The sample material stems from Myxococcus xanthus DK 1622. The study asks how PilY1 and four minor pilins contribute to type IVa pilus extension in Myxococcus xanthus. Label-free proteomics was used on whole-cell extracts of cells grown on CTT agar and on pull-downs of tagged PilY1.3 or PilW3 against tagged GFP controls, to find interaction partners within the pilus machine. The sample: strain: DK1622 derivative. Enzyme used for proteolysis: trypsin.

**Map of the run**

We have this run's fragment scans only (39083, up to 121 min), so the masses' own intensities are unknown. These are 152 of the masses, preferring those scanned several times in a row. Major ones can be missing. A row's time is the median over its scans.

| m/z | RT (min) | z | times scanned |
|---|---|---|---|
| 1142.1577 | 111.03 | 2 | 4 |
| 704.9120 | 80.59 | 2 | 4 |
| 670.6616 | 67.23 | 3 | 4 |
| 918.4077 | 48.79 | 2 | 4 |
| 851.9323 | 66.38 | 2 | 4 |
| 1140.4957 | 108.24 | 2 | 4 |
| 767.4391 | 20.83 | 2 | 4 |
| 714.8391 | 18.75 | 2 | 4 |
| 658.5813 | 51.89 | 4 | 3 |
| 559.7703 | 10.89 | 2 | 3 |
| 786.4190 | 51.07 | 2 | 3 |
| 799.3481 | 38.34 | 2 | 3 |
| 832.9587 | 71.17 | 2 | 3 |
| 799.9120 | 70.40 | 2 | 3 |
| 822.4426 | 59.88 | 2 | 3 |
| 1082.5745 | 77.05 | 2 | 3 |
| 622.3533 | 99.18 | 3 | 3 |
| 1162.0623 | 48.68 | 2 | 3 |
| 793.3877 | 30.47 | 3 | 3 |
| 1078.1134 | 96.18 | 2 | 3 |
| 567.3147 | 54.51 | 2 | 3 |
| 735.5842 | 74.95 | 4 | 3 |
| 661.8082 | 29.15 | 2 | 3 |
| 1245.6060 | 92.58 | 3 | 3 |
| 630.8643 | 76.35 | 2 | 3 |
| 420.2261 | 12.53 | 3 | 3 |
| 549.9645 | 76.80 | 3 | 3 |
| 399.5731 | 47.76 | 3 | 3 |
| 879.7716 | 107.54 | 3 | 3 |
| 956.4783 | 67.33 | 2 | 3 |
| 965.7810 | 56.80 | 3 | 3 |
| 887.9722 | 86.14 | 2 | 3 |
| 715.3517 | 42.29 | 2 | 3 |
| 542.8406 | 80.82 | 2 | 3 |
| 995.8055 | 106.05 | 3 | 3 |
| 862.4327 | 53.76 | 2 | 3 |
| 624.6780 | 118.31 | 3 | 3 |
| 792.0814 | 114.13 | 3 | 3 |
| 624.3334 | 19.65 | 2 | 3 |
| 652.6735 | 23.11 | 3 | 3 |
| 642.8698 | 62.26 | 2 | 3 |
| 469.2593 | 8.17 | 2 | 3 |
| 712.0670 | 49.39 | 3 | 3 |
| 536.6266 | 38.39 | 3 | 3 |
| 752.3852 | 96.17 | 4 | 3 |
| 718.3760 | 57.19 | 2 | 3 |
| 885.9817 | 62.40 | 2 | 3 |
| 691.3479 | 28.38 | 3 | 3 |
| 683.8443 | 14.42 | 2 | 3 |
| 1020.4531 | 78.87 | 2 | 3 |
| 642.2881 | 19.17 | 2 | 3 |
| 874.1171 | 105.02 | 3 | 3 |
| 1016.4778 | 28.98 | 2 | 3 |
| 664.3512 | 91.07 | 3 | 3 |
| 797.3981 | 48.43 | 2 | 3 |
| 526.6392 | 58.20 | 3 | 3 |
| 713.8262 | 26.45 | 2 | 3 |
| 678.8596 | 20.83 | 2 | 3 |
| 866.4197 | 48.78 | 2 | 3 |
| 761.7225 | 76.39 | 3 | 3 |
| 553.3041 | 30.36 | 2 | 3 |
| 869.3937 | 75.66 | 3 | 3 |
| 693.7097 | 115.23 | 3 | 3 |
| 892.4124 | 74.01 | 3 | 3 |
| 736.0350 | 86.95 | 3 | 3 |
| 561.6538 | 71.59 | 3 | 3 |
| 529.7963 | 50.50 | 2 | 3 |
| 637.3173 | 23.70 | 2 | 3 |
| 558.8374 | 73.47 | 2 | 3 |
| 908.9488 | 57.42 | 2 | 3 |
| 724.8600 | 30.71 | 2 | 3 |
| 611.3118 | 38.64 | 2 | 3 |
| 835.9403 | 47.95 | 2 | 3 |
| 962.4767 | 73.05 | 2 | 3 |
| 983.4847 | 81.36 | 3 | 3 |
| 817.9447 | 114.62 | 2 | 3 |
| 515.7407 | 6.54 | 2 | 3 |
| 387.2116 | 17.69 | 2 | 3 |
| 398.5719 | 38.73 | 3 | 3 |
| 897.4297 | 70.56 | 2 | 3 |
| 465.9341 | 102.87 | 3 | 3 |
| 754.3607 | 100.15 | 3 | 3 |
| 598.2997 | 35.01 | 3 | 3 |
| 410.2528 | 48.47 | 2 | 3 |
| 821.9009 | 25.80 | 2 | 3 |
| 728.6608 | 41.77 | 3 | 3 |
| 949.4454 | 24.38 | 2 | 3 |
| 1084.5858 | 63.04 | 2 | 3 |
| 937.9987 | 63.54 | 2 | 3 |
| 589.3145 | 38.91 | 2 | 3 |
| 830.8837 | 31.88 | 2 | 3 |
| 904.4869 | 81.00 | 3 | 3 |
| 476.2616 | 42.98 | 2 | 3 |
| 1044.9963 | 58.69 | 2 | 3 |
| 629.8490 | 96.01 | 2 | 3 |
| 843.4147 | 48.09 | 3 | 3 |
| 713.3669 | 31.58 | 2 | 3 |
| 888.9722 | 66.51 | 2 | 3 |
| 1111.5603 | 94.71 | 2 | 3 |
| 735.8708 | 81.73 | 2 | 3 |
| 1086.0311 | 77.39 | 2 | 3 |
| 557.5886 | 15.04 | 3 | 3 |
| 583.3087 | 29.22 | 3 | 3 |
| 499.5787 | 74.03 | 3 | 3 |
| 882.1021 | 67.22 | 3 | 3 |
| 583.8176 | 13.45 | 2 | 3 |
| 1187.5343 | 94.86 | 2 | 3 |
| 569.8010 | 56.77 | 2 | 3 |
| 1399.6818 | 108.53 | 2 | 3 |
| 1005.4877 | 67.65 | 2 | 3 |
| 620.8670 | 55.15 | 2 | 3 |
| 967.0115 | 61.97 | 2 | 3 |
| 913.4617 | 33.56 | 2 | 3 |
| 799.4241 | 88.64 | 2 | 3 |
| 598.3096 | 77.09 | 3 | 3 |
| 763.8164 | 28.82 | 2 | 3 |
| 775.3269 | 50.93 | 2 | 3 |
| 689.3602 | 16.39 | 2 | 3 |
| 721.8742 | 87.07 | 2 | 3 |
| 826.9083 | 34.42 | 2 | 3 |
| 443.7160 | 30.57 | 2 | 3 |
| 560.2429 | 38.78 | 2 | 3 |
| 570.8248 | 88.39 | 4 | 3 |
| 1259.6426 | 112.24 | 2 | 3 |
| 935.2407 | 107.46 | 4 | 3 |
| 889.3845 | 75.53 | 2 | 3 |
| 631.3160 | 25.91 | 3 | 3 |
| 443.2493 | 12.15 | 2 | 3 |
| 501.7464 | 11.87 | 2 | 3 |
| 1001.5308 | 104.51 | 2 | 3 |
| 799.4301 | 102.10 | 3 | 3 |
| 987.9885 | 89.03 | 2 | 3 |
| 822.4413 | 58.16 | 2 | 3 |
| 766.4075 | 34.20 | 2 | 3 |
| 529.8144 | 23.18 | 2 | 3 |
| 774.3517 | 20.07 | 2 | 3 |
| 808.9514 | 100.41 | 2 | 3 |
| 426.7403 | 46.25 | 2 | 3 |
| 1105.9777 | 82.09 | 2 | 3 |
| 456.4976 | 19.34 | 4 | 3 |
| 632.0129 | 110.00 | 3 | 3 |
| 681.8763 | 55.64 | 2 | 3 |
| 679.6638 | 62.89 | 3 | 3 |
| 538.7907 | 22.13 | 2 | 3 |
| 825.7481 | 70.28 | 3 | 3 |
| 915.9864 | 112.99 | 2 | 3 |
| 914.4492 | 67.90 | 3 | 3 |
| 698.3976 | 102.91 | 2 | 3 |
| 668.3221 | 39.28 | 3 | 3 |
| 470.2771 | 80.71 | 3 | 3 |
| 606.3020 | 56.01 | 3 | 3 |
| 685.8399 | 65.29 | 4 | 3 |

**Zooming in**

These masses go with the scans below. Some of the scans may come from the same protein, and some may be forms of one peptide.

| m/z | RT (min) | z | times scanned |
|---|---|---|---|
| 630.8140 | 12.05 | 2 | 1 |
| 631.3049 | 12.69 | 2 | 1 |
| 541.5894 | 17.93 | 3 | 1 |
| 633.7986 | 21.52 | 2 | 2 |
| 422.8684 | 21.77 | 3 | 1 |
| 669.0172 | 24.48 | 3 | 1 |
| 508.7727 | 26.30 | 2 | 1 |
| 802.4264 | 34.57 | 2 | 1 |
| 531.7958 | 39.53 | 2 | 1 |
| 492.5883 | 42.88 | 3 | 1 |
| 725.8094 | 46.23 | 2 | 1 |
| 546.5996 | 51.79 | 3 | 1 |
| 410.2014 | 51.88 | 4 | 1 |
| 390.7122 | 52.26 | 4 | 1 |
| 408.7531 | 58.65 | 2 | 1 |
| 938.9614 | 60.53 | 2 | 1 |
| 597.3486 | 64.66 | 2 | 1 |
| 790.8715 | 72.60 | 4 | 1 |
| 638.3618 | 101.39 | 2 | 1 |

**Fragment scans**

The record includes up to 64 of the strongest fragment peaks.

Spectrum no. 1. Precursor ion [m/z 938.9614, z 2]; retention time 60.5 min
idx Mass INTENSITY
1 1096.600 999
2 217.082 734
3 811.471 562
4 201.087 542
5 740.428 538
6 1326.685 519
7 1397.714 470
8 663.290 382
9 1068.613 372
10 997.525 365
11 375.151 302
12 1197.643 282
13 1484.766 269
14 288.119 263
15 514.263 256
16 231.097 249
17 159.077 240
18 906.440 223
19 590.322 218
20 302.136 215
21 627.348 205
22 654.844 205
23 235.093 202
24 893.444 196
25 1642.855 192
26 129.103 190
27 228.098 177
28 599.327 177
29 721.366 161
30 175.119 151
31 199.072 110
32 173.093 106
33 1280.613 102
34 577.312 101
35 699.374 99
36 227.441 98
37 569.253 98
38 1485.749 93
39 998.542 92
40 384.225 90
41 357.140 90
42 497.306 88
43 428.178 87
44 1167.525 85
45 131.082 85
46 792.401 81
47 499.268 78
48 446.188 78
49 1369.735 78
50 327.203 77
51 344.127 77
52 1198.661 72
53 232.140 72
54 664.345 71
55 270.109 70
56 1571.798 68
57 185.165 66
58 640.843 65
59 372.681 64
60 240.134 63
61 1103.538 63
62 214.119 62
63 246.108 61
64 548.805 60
Ion assignments:
- b10, 1096.600
- y2-H2O, 217.082
- b7, 811.471
- internal AE, 201.087
- b6, 740.428
- b12, 1326.685
- b13, 1397.714
- a10, 1068.613
- b9, 997.525
- y4-H2O, 375.151
- b11, 1197.643
- b14, 1484.766
- y3-H2O, 288.119
- b4, 514.263
- internal TE, 231.097
- internal AS, 159.077
- b11-H2O²⁺, 590.322
- internal TEA, 302.136
- b5, 627.348
- b12-H2O²⁺, 654.844
- y2, 235.093
- b16, 1642.855
- internal ASS-H2O, 228.098
- b11²⁺, 599.327
- internal AE-CO, 173.093
- b13²⁺, 699.374
- internal AS-CO, 131.082
- b9²⁺, 499.268
- a13, 1369.735
- b15, 1571.798
- internal ASS, 246.108
- b10²⁺, 548.805
Candidate: LREDLLAEGVTEASSAES (confident)
From: NADAR domain-containing protein (MXAN_5330, Q1D1J3)

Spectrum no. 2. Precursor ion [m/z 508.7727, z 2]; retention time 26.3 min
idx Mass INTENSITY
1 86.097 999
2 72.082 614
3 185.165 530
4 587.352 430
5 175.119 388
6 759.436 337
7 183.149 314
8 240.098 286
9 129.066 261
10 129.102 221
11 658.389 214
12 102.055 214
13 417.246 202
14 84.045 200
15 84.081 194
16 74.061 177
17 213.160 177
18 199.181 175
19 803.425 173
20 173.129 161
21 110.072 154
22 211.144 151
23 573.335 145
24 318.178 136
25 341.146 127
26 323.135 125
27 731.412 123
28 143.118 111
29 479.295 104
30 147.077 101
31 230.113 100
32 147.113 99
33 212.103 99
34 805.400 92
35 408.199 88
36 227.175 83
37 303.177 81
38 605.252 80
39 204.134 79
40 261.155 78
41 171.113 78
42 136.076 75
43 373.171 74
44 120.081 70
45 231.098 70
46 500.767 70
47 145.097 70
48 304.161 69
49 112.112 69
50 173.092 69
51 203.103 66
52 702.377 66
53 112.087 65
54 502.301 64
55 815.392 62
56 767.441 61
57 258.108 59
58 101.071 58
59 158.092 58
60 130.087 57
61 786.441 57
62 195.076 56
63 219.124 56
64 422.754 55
Ion assignments:
- Imm-L/I, 86.097
- y5, 587.352
- y1, 175.119
- y7, 759.436
- b2-H2O, 240.098
- y6, 658.389
- a1, 102.055
- y3, 417.246
- Imm-E-H2O, 84.045
- Imm-T, 74.061
- b3-H2O, 341.146
- a2, 230.113
- y2, 304.161
- Imm-R-NH3, 112.087
- b2, 258.108
- Imm-Q, 101.071
- y1-NH3, 158.092
Candidate: EQTAGILER (confident)
From: Nucleotidyltransferase family protein (MXAN_1047, Q1DDG5)
Another precursor seems to contribute: VLTEAAINGK, charge 2, m/z 508.29; its peaks: y1 147.113, y2 204.134, b2 213.160, y3 318.178, y5 502.301, y6 573.335, y7 702.377, y8 803.425

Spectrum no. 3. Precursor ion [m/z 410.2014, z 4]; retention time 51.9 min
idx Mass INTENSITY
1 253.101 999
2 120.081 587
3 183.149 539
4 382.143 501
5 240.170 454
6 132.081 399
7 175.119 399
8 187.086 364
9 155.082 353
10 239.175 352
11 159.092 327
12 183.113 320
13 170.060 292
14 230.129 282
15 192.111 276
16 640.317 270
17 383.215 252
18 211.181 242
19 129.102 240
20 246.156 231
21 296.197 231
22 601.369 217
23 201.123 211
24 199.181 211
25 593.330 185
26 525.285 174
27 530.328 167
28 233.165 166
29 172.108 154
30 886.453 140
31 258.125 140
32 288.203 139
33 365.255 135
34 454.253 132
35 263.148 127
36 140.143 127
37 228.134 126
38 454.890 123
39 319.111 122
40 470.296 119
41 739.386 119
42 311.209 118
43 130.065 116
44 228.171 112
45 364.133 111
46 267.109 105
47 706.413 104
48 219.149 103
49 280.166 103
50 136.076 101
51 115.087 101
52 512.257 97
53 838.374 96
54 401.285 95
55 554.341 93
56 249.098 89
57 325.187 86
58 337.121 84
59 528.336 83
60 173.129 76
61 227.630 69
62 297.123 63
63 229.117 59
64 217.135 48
Ion assignments:
- Imm-F, 120.081
- y1, 175.119
- Imm-W, 159.092
- a2, 230.129
- y3²⁺, 192.111
- y6, 640.317
- y3, 383.215
- y2, 246.156
- y5, 525.285
- y8, 886.453
- b2, 258.125
- y4, 454.253
- y5²⁺, 263.148
- y7, 739.386
- y9²⁺, 512.257
- y4²⁺, 227.630
Candidate: AWEVEHFVDAAHAR (confident)
From: Oxidoreductase, short-chain dehydrogenase/reductase family (MXAN_1520, Q1DC51)

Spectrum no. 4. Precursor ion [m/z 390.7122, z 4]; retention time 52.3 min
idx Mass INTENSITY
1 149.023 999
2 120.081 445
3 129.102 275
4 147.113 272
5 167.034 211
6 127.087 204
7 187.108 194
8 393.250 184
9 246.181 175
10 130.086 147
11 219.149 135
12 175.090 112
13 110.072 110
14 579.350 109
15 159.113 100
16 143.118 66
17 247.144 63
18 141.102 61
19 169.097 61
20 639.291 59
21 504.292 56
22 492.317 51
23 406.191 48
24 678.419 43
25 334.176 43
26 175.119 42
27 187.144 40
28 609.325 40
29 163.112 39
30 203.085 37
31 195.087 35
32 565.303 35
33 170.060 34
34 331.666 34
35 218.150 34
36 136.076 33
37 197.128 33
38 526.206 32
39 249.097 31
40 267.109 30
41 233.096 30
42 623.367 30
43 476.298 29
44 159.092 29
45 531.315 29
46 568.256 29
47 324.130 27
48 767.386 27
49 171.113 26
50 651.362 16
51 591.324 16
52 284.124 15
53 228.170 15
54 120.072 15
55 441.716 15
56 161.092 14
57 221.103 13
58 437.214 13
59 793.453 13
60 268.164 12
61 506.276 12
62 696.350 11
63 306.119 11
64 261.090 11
Ion assignments:
- Imm-F, 120.081
- y1-H2O, 129.102
- y1, 147.113
- y3, 393.250
- y2, 246.181
- y1-NH3, 130.086
- a2, 175.090
- Imm-H, 110.072
- y5, 579.350
- b6, 639.291
- y4, 492.317
- y6, 678.419
- internal SVF, 334.176
- b2, 203.085
- y3²⁺, 197.128
- b5, 526.206
- internal EHG, 324.130
- b7, 767.386
- y2-H2O, 228.170
- b8²⁺, 441.716
- internal EHGL, 437.214
- y7, 793.453
- internal EHG-H2O, 306.119
Candidate: AMEHGLKN[+0.9840]VSVFVK (confident)
From: Small ribosomal subunit protein uS11 (rpsK, Q1D750)

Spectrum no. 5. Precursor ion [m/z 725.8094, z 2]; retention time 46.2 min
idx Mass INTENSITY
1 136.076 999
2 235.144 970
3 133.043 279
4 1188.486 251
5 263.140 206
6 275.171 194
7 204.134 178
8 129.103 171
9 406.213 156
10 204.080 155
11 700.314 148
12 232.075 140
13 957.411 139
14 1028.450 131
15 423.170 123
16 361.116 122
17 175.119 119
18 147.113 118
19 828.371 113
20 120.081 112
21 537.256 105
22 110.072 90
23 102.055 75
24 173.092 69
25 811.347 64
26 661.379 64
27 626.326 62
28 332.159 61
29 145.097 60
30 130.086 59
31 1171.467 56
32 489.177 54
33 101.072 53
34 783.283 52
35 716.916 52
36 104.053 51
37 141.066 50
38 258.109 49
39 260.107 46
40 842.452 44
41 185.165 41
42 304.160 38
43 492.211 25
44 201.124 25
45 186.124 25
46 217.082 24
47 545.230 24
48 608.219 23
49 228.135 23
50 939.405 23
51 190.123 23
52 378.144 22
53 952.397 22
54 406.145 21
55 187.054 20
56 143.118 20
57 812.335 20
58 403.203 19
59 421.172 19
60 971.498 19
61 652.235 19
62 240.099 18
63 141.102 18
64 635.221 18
Ion assignments:
- Imm-Y, 136.076
- a2, 235.144
- Imm-C(cam), 133.043
- y10, 1188.486
- b2, 263.140
- y3, 275.171
- y2, 204.134
- y1-H2O, 129.103
- y4, 406.213
- internal C[+57.0215]A-CO, 204.080
- y6, 700.314
- internal C[+57.0215]A, 232.075
- y8, 957.411
- y9, 1028.450
- b3, 423.170
- internal C[+57.0215]AE, 361.116
- y1, 147.113
- y7, 828.371
- y5, 537.256
- Imm-E, 102.055
- y7-NH3, 811.347
- y1-NH3, 130.086
- y10-NH3, 1171.467
- internal C[+57.0215]AEQ, 489.177
- Imm-Q, 101.072
- Imm-M, 104.053
- internal EQ, 258.109
- internal VC[+57.0215], 260.107
- internal AEQY, 492.211
- y2-H2O, 186.124
- y8-H2O, 939.405
- internal EQY, 421.172
- internal EQ-H2O, 240.099
Candidate: YVC[+57.0215]AEQYMMAGK (confident)
From: NADAR domain-containing protein (MXAN_5330, Q1D1J3)

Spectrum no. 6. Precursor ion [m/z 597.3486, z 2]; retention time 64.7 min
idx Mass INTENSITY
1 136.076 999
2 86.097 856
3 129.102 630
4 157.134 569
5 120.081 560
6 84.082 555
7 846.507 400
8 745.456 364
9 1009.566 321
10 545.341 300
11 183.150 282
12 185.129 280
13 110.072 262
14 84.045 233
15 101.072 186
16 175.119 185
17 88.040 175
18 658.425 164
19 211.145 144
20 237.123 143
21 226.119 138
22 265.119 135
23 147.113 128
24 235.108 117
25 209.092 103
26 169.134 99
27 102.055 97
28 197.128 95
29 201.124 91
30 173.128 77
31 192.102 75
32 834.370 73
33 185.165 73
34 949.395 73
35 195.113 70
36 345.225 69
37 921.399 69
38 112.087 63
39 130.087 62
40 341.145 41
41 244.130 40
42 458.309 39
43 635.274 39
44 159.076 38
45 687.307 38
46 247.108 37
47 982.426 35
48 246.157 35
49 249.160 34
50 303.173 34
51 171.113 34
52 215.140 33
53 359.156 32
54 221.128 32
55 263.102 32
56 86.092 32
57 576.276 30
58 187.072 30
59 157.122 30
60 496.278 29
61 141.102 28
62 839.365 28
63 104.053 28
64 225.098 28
Ion assignments:
- Imm-Y, 136.076
- Imm-L/I, 86.097
- a2, 157.134
- y8, 846.507
- y7, 745.456
- y9, 1009.566
- y5, 545.341
- b2, 185.129
- y1, 175.119
- y6, 658.425
- internal YT-CO, 237.123
- internal YT, 265.119
- internal SL, 201.124
- internal SL-CO, 173.128
- y3, 345.225
- Imm-R-NH3, 112.087
- y4, 458.309
- internal YT-H2O, 247.108
- y2, 246.157
- internal VA, 171.113
- y9-H2O²⁺, 496.278
Candidate: ALYTSLSIVAR (confident)
From: Nucleotidyltransferase family protein (MXAN_1047, Q1DDG5)

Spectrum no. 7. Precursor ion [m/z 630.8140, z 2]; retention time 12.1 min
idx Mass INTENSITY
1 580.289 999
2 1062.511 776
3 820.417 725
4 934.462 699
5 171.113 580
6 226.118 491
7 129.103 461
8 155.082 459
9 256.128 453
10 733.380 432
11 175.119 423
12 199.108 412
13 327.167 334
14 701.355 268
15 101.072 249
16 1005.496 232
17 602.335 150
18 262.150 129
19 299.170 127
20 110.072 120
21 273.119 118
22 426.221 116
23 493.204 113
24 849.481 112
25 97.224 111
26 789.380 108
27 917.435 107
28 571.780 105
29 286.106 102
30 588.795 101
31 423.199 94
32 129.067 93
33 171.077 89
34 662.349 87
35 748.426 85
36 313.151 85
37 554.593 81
Ion assignments:
- y12²⁺, 580.289
- y11, 1062.511
- y8, 820.417
- y9, 934.462
- a2, 171.113
- internal PGA, 226.118
- internal PG, 155.082
- b3, 256.128
- y7, 733.380
- y1, 175.119
- b2, 199.108
- b4, 327.167
- internal GA-CO, 101.072
- y10, 1005.496
- y2, 262.150
- a4, 299.170
- internal ANS, 273.119
- y9-NH3, 917.435
- y12-NH3²⁺, 571.780
- b5-H2O, 423.199
- internal GA, 129.067
Candidate: TPGANSTPSSVSR (confident)
From: Oxidoreductase, short-chain dehydrogenase/reductase family (MXAN_1520, Q1DC51)

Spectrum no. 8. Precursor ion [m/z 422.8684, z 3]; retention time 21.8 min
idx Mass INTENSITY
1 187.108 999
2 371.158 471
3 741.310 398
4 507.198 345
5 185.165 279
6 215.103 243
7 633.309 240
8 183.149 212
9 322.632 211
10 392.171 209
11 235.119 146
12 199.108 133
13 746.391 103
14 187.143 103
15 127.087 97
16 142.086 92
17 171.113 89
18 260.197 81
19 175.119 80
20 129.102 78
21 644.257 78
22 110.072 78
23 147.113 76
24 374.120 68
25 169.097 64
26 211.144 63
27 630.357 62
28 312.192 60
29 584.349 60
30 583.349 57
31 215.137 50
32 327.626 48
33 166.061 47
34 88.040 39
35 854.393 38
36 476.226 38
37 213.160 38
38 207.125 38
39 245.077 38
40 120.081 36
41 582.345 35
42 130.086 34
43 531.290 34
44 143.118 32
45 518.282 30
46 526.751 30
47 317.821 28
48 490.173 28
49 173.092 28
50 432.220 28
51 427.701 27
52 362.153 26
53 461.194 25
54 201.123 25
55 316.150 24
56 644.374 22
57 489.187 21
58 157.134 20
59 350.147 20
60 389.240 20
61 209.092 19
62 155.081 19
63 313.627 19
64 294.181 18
Ion assignments:
- a2, 187.108
- y6²⁺, 371.158
- y6, 741.310
- y4, 507.198
- b2, 215.103
- internal PI-CO, 183.149
- y5²⁺, 322.632
- y3, 392.171
- internal PH, 235.119
- internal TP, 199.108
- internal TP-CO, 171.113
- y1, 175.119
- y5, 644.257
- Imm-H, 110.072
- internal PI, 211.144
- internal TPI, 312.192
- a1, 88.040
- y7, 854.393
- y8²⁺, 476.226
- internal PH-CO, 207.125
- y9²⁺, 526.751
- y8³⁺, 317.821
- y4-NH3, 490.173
- y7²⁺, 427.701
- internal VT, 201.123
- b3, 316.150
- y4-H2O, 489.187
- internal PHN[+0.9840], 350.147
- internal TPI-H2O, 294.181
Candidate: DVTPIPHN[+0.9840]GC[+57.0215]R (confident)
From: Small ribosomal subunit protein uS11 (rpsK, Q1D750)

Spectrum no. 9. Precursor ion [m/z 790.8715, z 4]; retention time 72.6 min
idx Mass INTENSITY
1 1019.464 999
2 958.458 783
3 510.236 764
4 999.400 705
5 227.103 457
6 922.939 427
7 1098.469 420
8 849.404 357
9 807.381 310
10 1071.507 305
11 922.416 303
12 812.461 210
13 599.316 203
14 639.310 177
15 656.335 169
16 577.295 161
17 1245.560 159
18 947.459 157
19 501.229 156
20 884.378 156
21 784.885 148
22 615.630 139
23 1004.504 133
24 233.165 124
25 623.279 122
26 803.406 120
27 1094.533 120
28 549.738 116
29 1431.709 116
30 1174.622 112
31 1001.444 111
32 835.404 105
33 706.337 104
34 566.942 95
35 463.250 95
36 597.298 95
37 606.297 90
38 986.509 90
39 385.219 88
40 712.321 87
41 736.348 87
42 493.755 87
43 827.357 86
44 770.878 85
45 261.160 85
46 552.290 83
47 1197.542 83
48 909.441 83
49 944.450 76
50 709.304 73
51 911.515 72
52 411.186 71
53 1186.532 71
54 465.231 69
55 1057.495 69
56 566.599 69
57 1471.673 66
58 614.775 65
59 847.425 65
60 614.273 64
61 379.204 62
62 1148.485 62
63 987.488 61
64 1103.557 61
Ion assignments:
- y10, 1019.464
- b17²⁺, 958.458
- y10²⁺, 510.236
- internal PE, 227.103
- b16²⁺, 922.939
- b15²⁺, 849.404
- y8, 807.381
- b19²⁺, 1071.507
- y9, 922.416
- b5, 599.316
- b17³⁺, 639.310
- b6, 656.335
- y6, 577.295
- y12, 1245.560
- b9, 947.459
- y10-H2O²⁺, 501.229
- b14²⁺, 784.885
- b16³⁺, 615.630
- internal FL-CO, 233.165
- y12²⁺, 623.279
- b7, 803.406
- b10, 1094.533
- b13, 1431.709
- y10-H2O, 1001.444
- y7, 706.337
- y5, 463.250
- b3, 385.219
- internal FL, 261.160
- b9-H2O²⁺, 465.231
- y12-NH3²⁺, 614.775
- y12-H2O²⁺, 614.273
Candidate: RLDVDGFSGFLSHHEFAPEPDTENSGATK (confident)
From: Nucleotidyltransferase family protein (MXAN_1047, Q1DDG5)

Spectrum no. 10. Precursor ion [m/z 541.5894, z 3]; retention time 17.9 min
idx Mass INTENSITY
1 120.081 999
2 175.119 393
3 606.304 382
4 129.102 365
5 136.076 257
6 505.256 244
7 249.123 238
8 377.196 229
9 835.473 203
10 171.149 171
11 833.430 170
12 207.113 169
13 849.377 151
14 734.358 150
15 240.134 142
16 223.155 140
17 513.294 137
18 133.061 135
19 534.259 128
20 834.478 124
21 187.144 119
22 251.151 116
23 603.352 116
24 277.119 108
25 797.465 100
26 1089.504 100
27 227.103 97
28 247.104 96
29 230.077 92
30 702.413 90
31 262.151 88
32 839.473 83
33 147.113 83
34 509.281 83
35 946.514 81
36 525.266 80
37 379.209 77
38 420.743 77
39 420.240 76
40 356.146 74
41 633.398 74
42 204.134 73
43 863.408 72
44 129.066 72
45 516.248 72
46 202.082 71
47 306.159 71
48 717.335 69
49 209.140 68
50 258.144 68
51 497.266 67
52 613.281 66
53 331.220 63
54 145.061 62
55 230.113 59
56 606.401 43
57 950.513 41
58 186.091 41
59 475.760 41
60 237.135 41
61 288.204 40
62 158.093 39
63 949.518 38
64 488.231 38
Ion assignments:
- Imm-F, 120.081
- y1, 175.119
- y5, 606.304
- y4, 505.256
- a2, 249.123
- y3, 377.196
- y6, 734.358
- internal EK-H2O, 240.134
- b4, 534.259
- b2, 277.119
- y9, 1089.504
- internal EP, 227.103
- internal EPE, 356.146
- y7, 863.408
- b4-H2O, 516.248
- y2, 306.159
- y6-NH3, 717.335
- internal EK, 258.144
- internal QT, 230.113
- y1-NH3, 158.093
- y4-NH3, 488.231
Candidate: FEKEPEEQTQAMR (confident)
From: DUF2314 domain-containing protein (MXAN_3332, Q1D742)

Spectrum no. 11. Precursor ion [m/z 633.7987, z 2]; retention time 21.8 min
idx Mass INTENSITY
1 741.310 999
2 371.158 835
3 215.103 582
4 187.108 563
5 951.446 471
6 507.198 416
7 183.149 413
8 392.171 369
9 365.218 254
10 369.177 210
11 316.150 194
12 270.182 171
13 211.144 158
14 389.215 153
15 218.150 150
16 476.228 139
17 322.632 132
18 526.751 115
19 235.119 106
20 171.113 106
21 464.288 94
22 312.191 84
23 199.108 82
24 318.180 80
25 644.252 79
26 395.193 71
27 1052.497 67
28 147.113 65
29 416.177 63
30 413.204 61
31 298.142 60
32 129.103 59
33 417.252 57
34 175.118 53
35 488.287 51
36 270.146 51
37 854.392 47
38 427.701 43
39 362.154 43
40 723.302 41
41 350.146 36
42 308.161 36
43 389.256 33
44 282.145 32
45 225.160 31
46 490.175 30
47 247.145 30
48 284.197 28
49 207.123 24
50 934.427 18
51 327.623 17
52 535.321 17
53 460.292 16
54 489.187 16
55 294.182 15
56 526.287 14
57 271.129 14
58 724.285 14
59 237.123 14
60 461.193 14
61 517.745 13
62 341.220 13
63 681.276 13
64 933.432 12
The same neutral mass as scan 8, at another charge and at about the same time. Recurring here: that scan's y5, y5²⁺, y6, y6²⁺, y7, y7²⁺, y8²⁺ and y9²⁺.
Ion assignments:
- y6, 741.310
- y6²⁺, 371.158
- b2, 215.103
- a2, 187.108
- y8, 951.446
- y4, 507.198
- internal PI-CO, 183.149
- y3, 392.171
- b3, 316.150
- internal PI, 211.144
- y8²⁺, 476.228
- y5²⁺, 322.632
- y9²⁺, 526.751
- internal PH, 235.119
- internal TP-CO, 171.113
- internal TPI, 312.191
- internal TP, 199.108
- y5, 644.252
- b4-H2O, 395.193
- y9, 1052.497
- b4, 413.204
- b3-H2O, 298.142
- y1, 175.118
- y7, 854.392
- y7²⁺, 427.701
- internal PHN[+0.9840], 350.146
- y4-NH3, 490.175
- internal PH-CO, 207.123
- y8-NH3, 934.427
- y4-H2O, 489.187
- internal TPI-H2O, 294.182
- b5, 526.287
- y6-NH3, 724.285
- y9-H2O²⁺, 517.745
Candidate: DVTPIPHN[+0.9840]GC[+57.0215]R (confident)
From: Small ribosomal subunit protein uS11 (rpsK, Q1D750)

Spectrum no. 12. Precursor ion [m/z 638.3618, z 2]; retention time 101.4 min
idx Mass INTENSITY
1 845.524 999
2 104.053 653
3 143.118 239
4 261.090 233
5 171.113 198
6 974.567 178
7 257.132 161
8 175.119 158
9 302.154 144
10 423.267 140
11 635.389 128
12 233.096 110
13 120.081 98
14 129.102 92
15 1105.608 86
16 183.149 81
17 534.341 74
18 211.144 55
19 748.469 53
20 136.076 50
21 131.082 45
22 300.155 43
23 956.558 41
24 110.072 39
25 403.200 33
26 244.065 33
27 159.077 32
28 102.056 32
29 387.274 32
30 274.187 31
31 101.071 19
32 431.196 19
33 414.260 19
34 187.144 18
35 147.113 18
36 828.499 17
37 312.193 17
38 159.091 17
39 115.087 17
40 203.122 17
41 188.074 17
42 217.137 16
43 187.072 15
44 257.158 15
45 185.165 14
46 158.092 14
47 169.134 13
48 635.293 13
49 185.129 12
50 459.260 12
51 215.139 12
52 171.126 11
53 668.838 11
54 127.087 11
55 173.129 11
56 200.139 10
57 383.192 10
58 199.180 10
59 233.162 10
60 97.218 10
Ion assignments:
- y7, 845.524
- Imm-M, 104.053
- a2, 143.118
- internal ME, 261.090
- b2, 171.113
- y8, 974.567
- y1, 175.119
- b3, 302.154
- y7²⁺, 423.267
- y5, 635.389
- internal ME-CO, 233.096
- Imm-F, 120.081
- y9, 1105.608
- internal PL-CO, 183.149
- y4, 534.341
- internal PL, 211.144
- y6, 748.469
- y8-H2O, 956.558
- a4, 403.200
- Imm-E, 102.056
- y3, 387.274
- y2, 274.187
- b4, 431.196
- y7-H2O²⁺, 414.260
- internal LT-CO, 187.144
- y7-NH3, 828.499
- internal PLT, 312.193
- y2-NH3, 257.158
- y1-NH3, 158.092
- internal PLTF, 459.260
- internal LT, 215.139
Candidate: GLMEPLTFLVR (confident)
From: DUF2314 domain-containing protein (MXAN_3332, Q1D742)

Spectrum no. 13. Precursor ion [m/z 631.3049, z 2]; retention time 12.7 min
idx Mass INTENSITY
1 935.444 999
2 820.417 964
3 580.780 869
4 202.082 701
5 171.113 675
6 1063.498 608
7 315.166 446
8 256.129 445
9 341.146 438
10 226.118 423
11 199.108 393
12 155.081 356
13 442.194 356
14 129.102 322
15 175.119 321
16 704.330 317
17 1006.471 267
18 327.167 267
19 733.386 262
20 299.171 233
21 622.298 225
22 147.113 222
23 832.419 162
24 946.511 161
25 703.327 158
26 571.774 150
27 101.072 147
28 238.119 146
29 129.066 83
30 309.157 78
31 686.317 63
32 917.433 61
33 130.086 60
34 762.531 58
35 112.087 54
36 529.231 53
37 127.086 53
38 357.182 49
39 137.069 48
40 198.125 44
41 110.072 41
Compared with scan 7, this peptide measures about 0.98 Da heavier. Shared peaks include scan 7's b2, b3, b4, y1, y7 and y8. Moved by the same mass, divided by the ion's charge: scan 7's y9 to 935.444, y10 to 1006.471, y11 to 1063.498, y12²⁺ to 580.780.
Ion assignments:
- y9, 935.444
- y8, 820.417
- y12²⁺, 580.780
- a2, 171.113
- y11, 1063.498
- b3, 256.129
- internal PGAN[+0.9840], 341.146
- internal PGA, 226.118
- b2, 199.108
- internal PG, 155.081
- b5, 442.194
- y1, 175.119
- y10, 1006.471
- b4, 327.167
- y7, 733.386
- a4, 299.171
- prec-H2O²⁺, 622.298
- y12-H2O²⁺, 571.774
- internal GA-CO, 101.072
- b3-H2O, 238.119
- internal GA, 129.066
- b4-H2O, 309.157
- y9-H2O, 917.433
- Imm-R-NH3, 112.087
- b6, 529.231
- internal PG-CO, 127.086
Candidate: TPGAN[+0.9840]STPSSVSR (confident)
From: Oxidoreductase, short-chain dehydrogenase/reductase family (MXAN_1520, Q1DC51)

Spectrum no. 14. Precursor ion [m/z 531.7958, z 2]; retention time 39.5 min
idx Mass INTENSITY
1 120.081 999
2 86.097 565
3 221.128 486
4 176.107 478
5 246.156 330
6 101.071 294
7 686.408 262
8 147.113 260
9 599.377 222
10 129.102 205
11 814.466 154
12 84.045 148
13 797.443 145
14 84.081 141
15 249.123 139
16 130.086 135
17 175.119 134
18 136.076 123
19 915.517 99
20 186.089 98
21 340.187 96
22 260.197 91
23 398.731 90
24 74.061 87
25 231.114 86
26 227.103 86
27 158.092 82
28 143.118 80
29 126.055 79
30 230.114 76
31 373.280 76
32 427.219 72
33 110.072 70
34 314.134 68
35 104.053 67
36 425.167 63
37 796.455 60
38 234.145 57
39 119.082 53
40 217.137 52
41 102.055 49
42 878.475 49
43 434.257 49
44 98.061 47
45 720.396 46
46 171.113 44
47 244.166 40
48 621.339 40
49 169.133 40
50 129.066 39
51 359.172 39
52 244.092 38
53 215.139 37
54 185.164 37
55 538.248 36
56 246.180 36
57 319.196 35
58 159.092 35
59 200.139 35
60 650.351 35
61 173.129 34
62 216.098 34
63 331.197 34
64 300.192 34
Ion assignments:
- Imm-F, 120.081
- Imm-L/I, 86.097
- a2, 221.128
- Imm-Q, 101.071
- y6, 686.408
- y1, 147.113
- y5, 599.377
- y1-H2O, 129.102
- y7, 814.466
- Imm-E-H2O, 84.045
- y7-NH3, 797.443
- Imm-K-NH3, 84.081
- b2, 249.123
- y1-NH3, 130.086
- y8, 915.517
- internal PEL, 340.187
- y2, 260.197
- y7-H2O²⁺, 398.731
- Imm-T, 74.061
- b2-H2O, 231.114
- internal PE, 227.103
- internal TQ, 230.114
- y3, 373.280
- internal SPEL, 427.219
- internal SPE, 314.134
- y7-H2O, 796.455
- Imm-E, 102.055
- b3-H2O, 359.172
- internal QS, 216.098
- y5²⁺, 300.192
Candidate: FTQSPELLK (confident)
From: NADAR domain-containing protein (MXAN_5330, Q1D1J3)

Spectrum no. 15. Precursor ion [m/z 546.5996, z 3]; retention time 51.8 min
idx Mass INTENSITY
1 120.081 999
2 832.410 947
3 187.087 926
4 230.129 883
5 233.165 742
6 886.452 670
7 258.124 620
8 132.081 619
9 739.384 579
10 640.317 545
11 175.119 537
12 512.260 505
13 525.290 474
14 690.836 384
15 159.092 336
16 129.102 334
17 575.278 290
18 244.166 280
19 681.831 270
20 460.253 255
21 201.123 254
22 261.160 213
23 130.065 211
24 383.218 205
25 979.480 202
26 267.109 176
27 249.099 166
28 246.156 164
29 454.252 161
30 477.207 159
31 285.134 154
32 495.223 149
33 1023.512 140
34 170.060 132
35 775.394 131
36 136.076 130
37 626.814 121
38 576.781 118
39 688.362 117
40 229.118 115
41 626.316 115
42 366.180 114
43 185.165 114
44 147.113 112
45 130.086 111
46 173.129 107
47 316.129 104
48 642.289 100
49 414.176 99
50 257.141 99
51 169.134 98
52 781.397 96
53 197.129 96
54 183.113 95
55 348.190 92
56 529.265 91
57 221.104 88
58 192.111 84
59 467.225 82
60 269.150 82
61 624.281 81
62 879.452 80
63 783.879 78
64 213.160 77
Same neutral mass as scan 3, in a different charge state and at about the same time. Recurring here: that scan's y3, y3²⁺, y4, y5, y6, y7, y8 and y9²⁺.
Ion assignments:
- Imm-F, 120.081
- a2, 230.129
- y8, 886.452
- b2, 258.124
- y7, 739.384
- y6, 640.317
- y1, 175.119
- y9²⁺, 512.260
- y5, 525.290
- y12²⁺, 690.836
- Imm-W, 159.092
- y12-H2O²⁺, 681.831
- internal EV-CO, 201.123
- y3, 383.218
- internal EH, 267.109
- internal EH-H2O, 249.099
- y2, 246.156
- y4, 454.252
- internal HF, 285.134
- internal EVEH, 495.223
- y9, 1023.512
- y11²⁺ 13C, 626.814
- y10²⁺, 576.781
- internal EV, 229.118
- y11²⁺, 626.316
- internal VEH, 366.180
- internal WE, 316.129
- internal EHF, 414.176
- internal HF-CO, 257.141
- y3²⁺, 192.111
- y13²⁺, 783.879
Candidate: AWEVEHFVDAAHAR (confident)
From: Oxidoreductase, short-chain dehydrogenase/reductase family (MXAN_1520, Q1DC51)
Another precursor seems to contribute: LFGSIDAVDR, charge 2, m/z 546.79; its peaks: b2 261.160, y4 460.253, y5 575.278, y6 688.362, y7 775.394, y9 979.480

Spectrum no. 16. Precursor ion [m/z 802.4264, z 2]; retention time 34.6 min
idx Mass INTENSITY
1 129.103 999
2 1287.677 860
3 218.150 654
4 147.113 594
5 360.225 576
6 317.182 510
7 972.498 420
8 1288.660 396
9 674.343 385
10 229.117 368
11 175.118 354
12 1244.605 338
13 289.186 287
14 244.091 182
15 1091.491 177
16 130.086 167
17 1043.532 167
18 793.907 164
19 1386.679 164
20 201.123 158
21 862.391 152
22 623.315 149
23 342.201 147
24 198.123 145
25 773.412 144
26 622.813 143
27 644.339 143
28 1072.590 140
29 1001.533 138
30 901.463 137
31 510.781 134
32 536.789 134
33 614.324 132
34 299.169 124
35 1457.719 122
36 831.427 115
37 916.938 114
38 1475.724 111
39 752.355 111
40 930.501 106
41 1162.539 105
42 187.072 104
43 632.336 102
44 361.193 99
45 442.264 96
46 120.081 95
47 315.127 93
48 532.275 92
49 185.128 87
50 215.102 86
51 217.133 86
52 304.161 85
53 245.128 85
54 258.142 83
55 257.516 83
Ion assignments:
- y1-H2O, 129.103
- y14, 1287.677
- y2, 218.150
- y1, 147.113
- y4, 360.225
- b3, 317.182
- y11, 972.498
- y8, 674.343
- b13, 1244.605
- y3, 289.186
- internal AGD, 244.091
- y1-NH3, 130.086
- y12, 1043.532
- prec-NH3²⁺, 793.907
- b15, 1386.679
- y2-NH3, 201.123
- b13²⁺ 13C, 623.315
- b2-H2O, 198.123
- y9, 773.412
- b13²⁺, 622.813
- y14²⁺, 644.339
- b11, 1072.590
- b10, 1001.533
- y10, 901.463
- b11²⁺, 536.789
- b6-H2O, 614.324
- b3-H2O, 299.169
- b16, 1457.719
- b8, 831.427
- y16, 1475.724
- b9, 930.501
- internal DA, 187.072
- b6, 632.336
- Imm-F, 120.081
- internal AAGD, 315.127
- y6, 532.275
- internal PF-CO, 217.133
- internal PF, 245.128
Candidate: KSTPFAAQVAAGDAAAK (confident)
From: Small ribosomal subunit protein uS11 (rpsK, Q1D750)

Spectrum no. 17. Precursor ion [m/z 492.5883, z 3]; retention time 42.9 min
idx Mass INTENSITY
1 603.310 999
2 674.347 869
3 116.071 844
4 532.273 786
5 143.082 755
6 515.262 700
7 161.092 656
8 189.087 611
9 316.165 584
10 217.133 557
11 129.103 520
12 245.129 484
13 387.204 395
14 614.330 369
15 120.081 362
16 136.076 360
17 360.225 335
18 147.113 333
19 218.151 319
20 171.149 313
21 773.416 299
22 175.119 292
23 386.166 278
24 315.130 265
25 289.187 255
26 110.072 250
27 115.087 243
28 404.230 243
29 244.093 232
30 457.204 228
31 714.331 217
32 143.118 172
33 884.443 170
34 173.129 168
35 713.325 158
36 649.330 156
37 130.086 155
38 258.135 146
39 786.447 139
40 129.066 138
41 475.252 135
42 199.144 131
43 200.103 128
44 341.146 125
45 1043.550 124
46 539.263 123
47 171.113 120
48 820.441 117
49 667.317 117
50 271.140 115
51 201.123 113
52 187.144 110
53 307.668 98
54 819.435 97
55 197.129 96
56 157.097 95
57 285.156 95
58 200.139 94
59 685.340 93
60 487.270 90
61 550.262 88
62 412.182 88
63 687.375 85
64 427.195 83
Compared with scan 16, this peptide measures about 128.10 Da lighter. Recurring here: that scan's y1, y2, y3, y4, y6, y8, y9 and y12. Shifted by that mass: that scan's b3 to 189.087 (b2 here).
Ion assignments:
- y7, 603.310
- y8, 674.347
- y6, 532.273
- internal PFAAQ, 515.262
- a2, 161.092
- b2, 189.087
- internal PFA, 316.165
- y1-H2O, 129.103
- internal PFAA, 387.204
- internal PFAAQV, 614.330
- Imm-F, 120.081
- y4, 360.225
- y1, 147.113
- y2, 218.151
- y9, 773.416
- internal AAGD, 315.130
- y3, 289.187
- internal AGD, 244.093
- y10-NH3, 884.443
- y1-NH3, 130.086
- y5, 475.252
- internal AAG, 200.103
- y12, 1043.550
- internal AAQ, 271.140
- y2-NH3, 201.123
- y2-H2O, 200.139
Candidate: STPFAAQVAAGDAAAK (confident)
From: Small ribosomal subunit protein uS11 (rpsK, Q1D750)

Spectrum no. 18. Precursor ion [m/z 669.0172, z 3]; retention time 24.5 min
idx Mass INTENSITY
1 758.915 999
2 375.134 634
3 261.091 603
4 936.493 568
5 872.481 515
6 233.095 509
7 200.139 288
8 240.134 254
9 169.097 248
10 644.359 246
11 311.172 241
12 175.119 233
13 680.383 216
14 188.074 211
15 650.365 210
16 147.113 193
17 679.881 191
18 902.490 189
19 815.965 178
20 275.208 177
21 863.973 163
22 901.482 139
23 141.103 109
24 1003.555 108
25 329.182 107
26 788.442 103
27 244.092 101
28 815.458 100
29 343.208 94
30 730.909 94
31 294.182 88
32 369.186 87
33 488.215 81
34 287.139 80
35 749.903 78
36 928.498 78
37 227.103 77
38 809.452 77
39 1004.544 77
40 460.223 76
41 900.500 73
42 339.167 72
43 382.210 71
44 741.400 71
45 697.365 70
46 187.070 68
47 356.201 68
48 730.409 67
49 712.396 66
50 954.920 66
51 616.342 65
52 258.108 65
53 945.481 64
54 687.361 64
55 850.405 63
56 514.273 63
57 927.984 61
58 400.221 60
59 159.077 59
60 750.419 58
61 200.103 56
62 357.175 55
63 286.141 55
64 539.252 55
Ion assignments: no ion series assigned
Candidate: not identified
A peptide near this m/z would explain some peaks: MENLGTAGARPPPPPGGEKK, charge 3, m/z 668.68; its peaks: y1 147.113, b2 261.091, y2 275.208, b3 375.134, b4 488.215, y7 712.396, y8 809.452, y10 1003.555

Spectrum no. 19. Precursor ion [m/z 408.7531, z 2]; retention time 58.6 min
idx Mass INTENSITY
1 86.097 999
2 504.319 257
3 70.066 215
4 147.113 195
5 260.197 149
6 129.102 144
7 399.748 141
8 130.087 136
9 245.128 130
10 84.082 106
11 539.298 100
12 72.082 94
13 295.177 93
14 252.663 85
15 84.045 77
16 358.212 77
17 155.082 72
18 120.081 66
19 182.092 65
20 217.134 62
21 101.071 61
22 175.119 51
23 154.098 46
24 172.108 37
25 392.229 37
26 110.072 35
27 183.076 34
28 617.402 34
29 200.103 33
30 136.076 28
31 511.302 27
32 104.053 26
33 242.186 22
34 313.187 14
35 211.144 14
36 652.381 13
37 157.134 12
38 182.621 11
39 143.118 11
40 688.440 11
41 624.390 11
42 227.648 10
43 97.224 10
Ion assignments:
- Imm-L/I, 86.097
- y4, 504.319
- Imm-P, 70.066
- y1, 147.113
- y2, 260.197
- y1-H2O, 129.102
- prec-H2O²⁺, 399.748
- y1-NH3, 130.087
- internal PF, 245.128
- Imm-K-NH3, 84.082
- b5-H2O, 539.298
- b3-H2O, 295.177
- y4²⁺, 252.663
- Imm-Q-NH3, 84.045
- internal LPF, 358.212
- Imm-F, 120.081
- b2-H2O, 182.092
- internal PF-CO, 217.134
- a1, 101.071
- a2, 172.108
- b4-H2O, 392.229
- b2-NH3, 183.076
- y5, 617.402
- b2, 200.103
- y2-H2O, 242.186
- b3, 313.187
- internal LP, 211.144
- b6-H2O, 652.381
- y6, 688.440
Candidate: QALPFLK (confident)
From: Oxidoreductase, short-chain dehydrogenase/reductase family (MXAN_1520, Q1DC51)

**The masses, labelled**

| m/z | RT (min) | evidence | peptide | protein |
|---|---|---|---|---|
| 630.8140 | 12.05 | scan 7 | TPGANSTPSSVSR | Oxidoreductase, short-chain dehydrogenase/reductase family (Q1DC51) |
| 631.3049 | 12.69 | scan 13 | TPGAN[+0.9840]STPSSVSR | Oxidoreductase, short-chain dehydrogenase/reductase family (Q1DC51) |
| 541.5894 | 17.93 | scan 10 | FEKEPEEQTQAMR | DUF2314 domain-containing protein (Q1D742) |
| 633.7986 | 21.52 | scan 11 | DVTPIPHN[+0.9840]GC[+57.0215]R | rpsK |
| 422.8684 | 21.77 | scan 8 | DVTPIPHN[+0.9840]GC[+57.0215]R | rpsK |
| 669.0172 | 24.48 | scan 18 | unassigned | - |
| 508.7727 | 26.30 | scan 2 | EQTAGILER | Nucleotidyltransferase family protein (Q1DDG5) |
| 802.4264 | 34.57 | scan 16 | KSTPFAAQVAAGDAAAK | rpsK |
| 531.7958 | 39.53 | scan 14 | FTQSPELLK | NADAR domain-containing protein (Q1D1J3) |
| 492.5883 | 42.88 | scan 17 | STPFAAQVAAGDAAAK | rpsK |
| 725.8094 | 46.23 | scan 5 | YVC[+57.0215]AEQYMMAGK | NADAR domain-containing protein (Q1D1J3) |
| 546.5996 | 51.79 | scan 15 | AWEVEHFVDAAHAR | Oxidoreductase, short-chain dehydrogenase/reductase family (Q1DC51) |
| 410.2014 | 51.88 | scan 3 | AWEVEHFVDAAHAR | Oxidoreductase, short-chain dehydrogenase/reductase family (Q1DC51) |
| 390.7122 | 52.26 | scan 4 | AMEHGLKN[+0.9840]VSVFVK | rpsK |
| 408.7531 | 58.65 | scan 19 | QALPFLK | Oxidoreductase, short-chain dehydrogenase/reductase family (Q1DC51) |
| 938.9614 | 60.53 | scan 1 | LREDLLAEGVTEASSAES | NADAR domain-containing protein (Q1D1J3) |
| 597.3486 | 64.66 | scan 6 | ALYTSLSIVAR | Nucleotidyltransferase family protein (Q1DDG5) |
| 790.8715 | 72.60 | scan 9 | RLDVDGFSGFLSHHEFAPEPDTENSGATK | Nucleotidyltransferase family protein (Q1DDG5) |
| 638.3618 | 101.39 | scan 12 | GLMEPLTFLVR | DUF2314 domain-containing protein (Q1D742) |

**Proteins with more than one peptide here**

- Scans 1, 5 and 14: 3 peptides of NADAR domain-containing protein (MXAN_5330, Q1D1J3). These scans cover residues 34-45, 98-106 and 156-173 of its 173 residues.
- Scans 2, 6 and 9: 3 peptides of Nucleotidyltransferase family protein (MXAN_1047, Q1DDG5). These scans cover residues 152-180, 202-210 and 287-297 of its 351 residues.
- Scans 3, 7, 13, 15 and 19: 3 peptides of Oxidoreductase, short-chain dehydrogenase/reductase family (MXAN_1520, Q1DC51). These scans cover residues 68-81, 125-131 and 148-160 of its 259 residues.
- Scans 4, 8, 11, 16 and 17: 4 peptides of Small ribosomal subunit protein uS11 (rpsK, Q1D750). These scans cover residues 74-104 and 129-139 of its 146 residues.
- Scans 10 and 12: 2 peptides of DUF2314 domain-containing protein (MXAN_3332, Q1D742). These scans cover residues 269-281 and 299-309 of its 391 residues.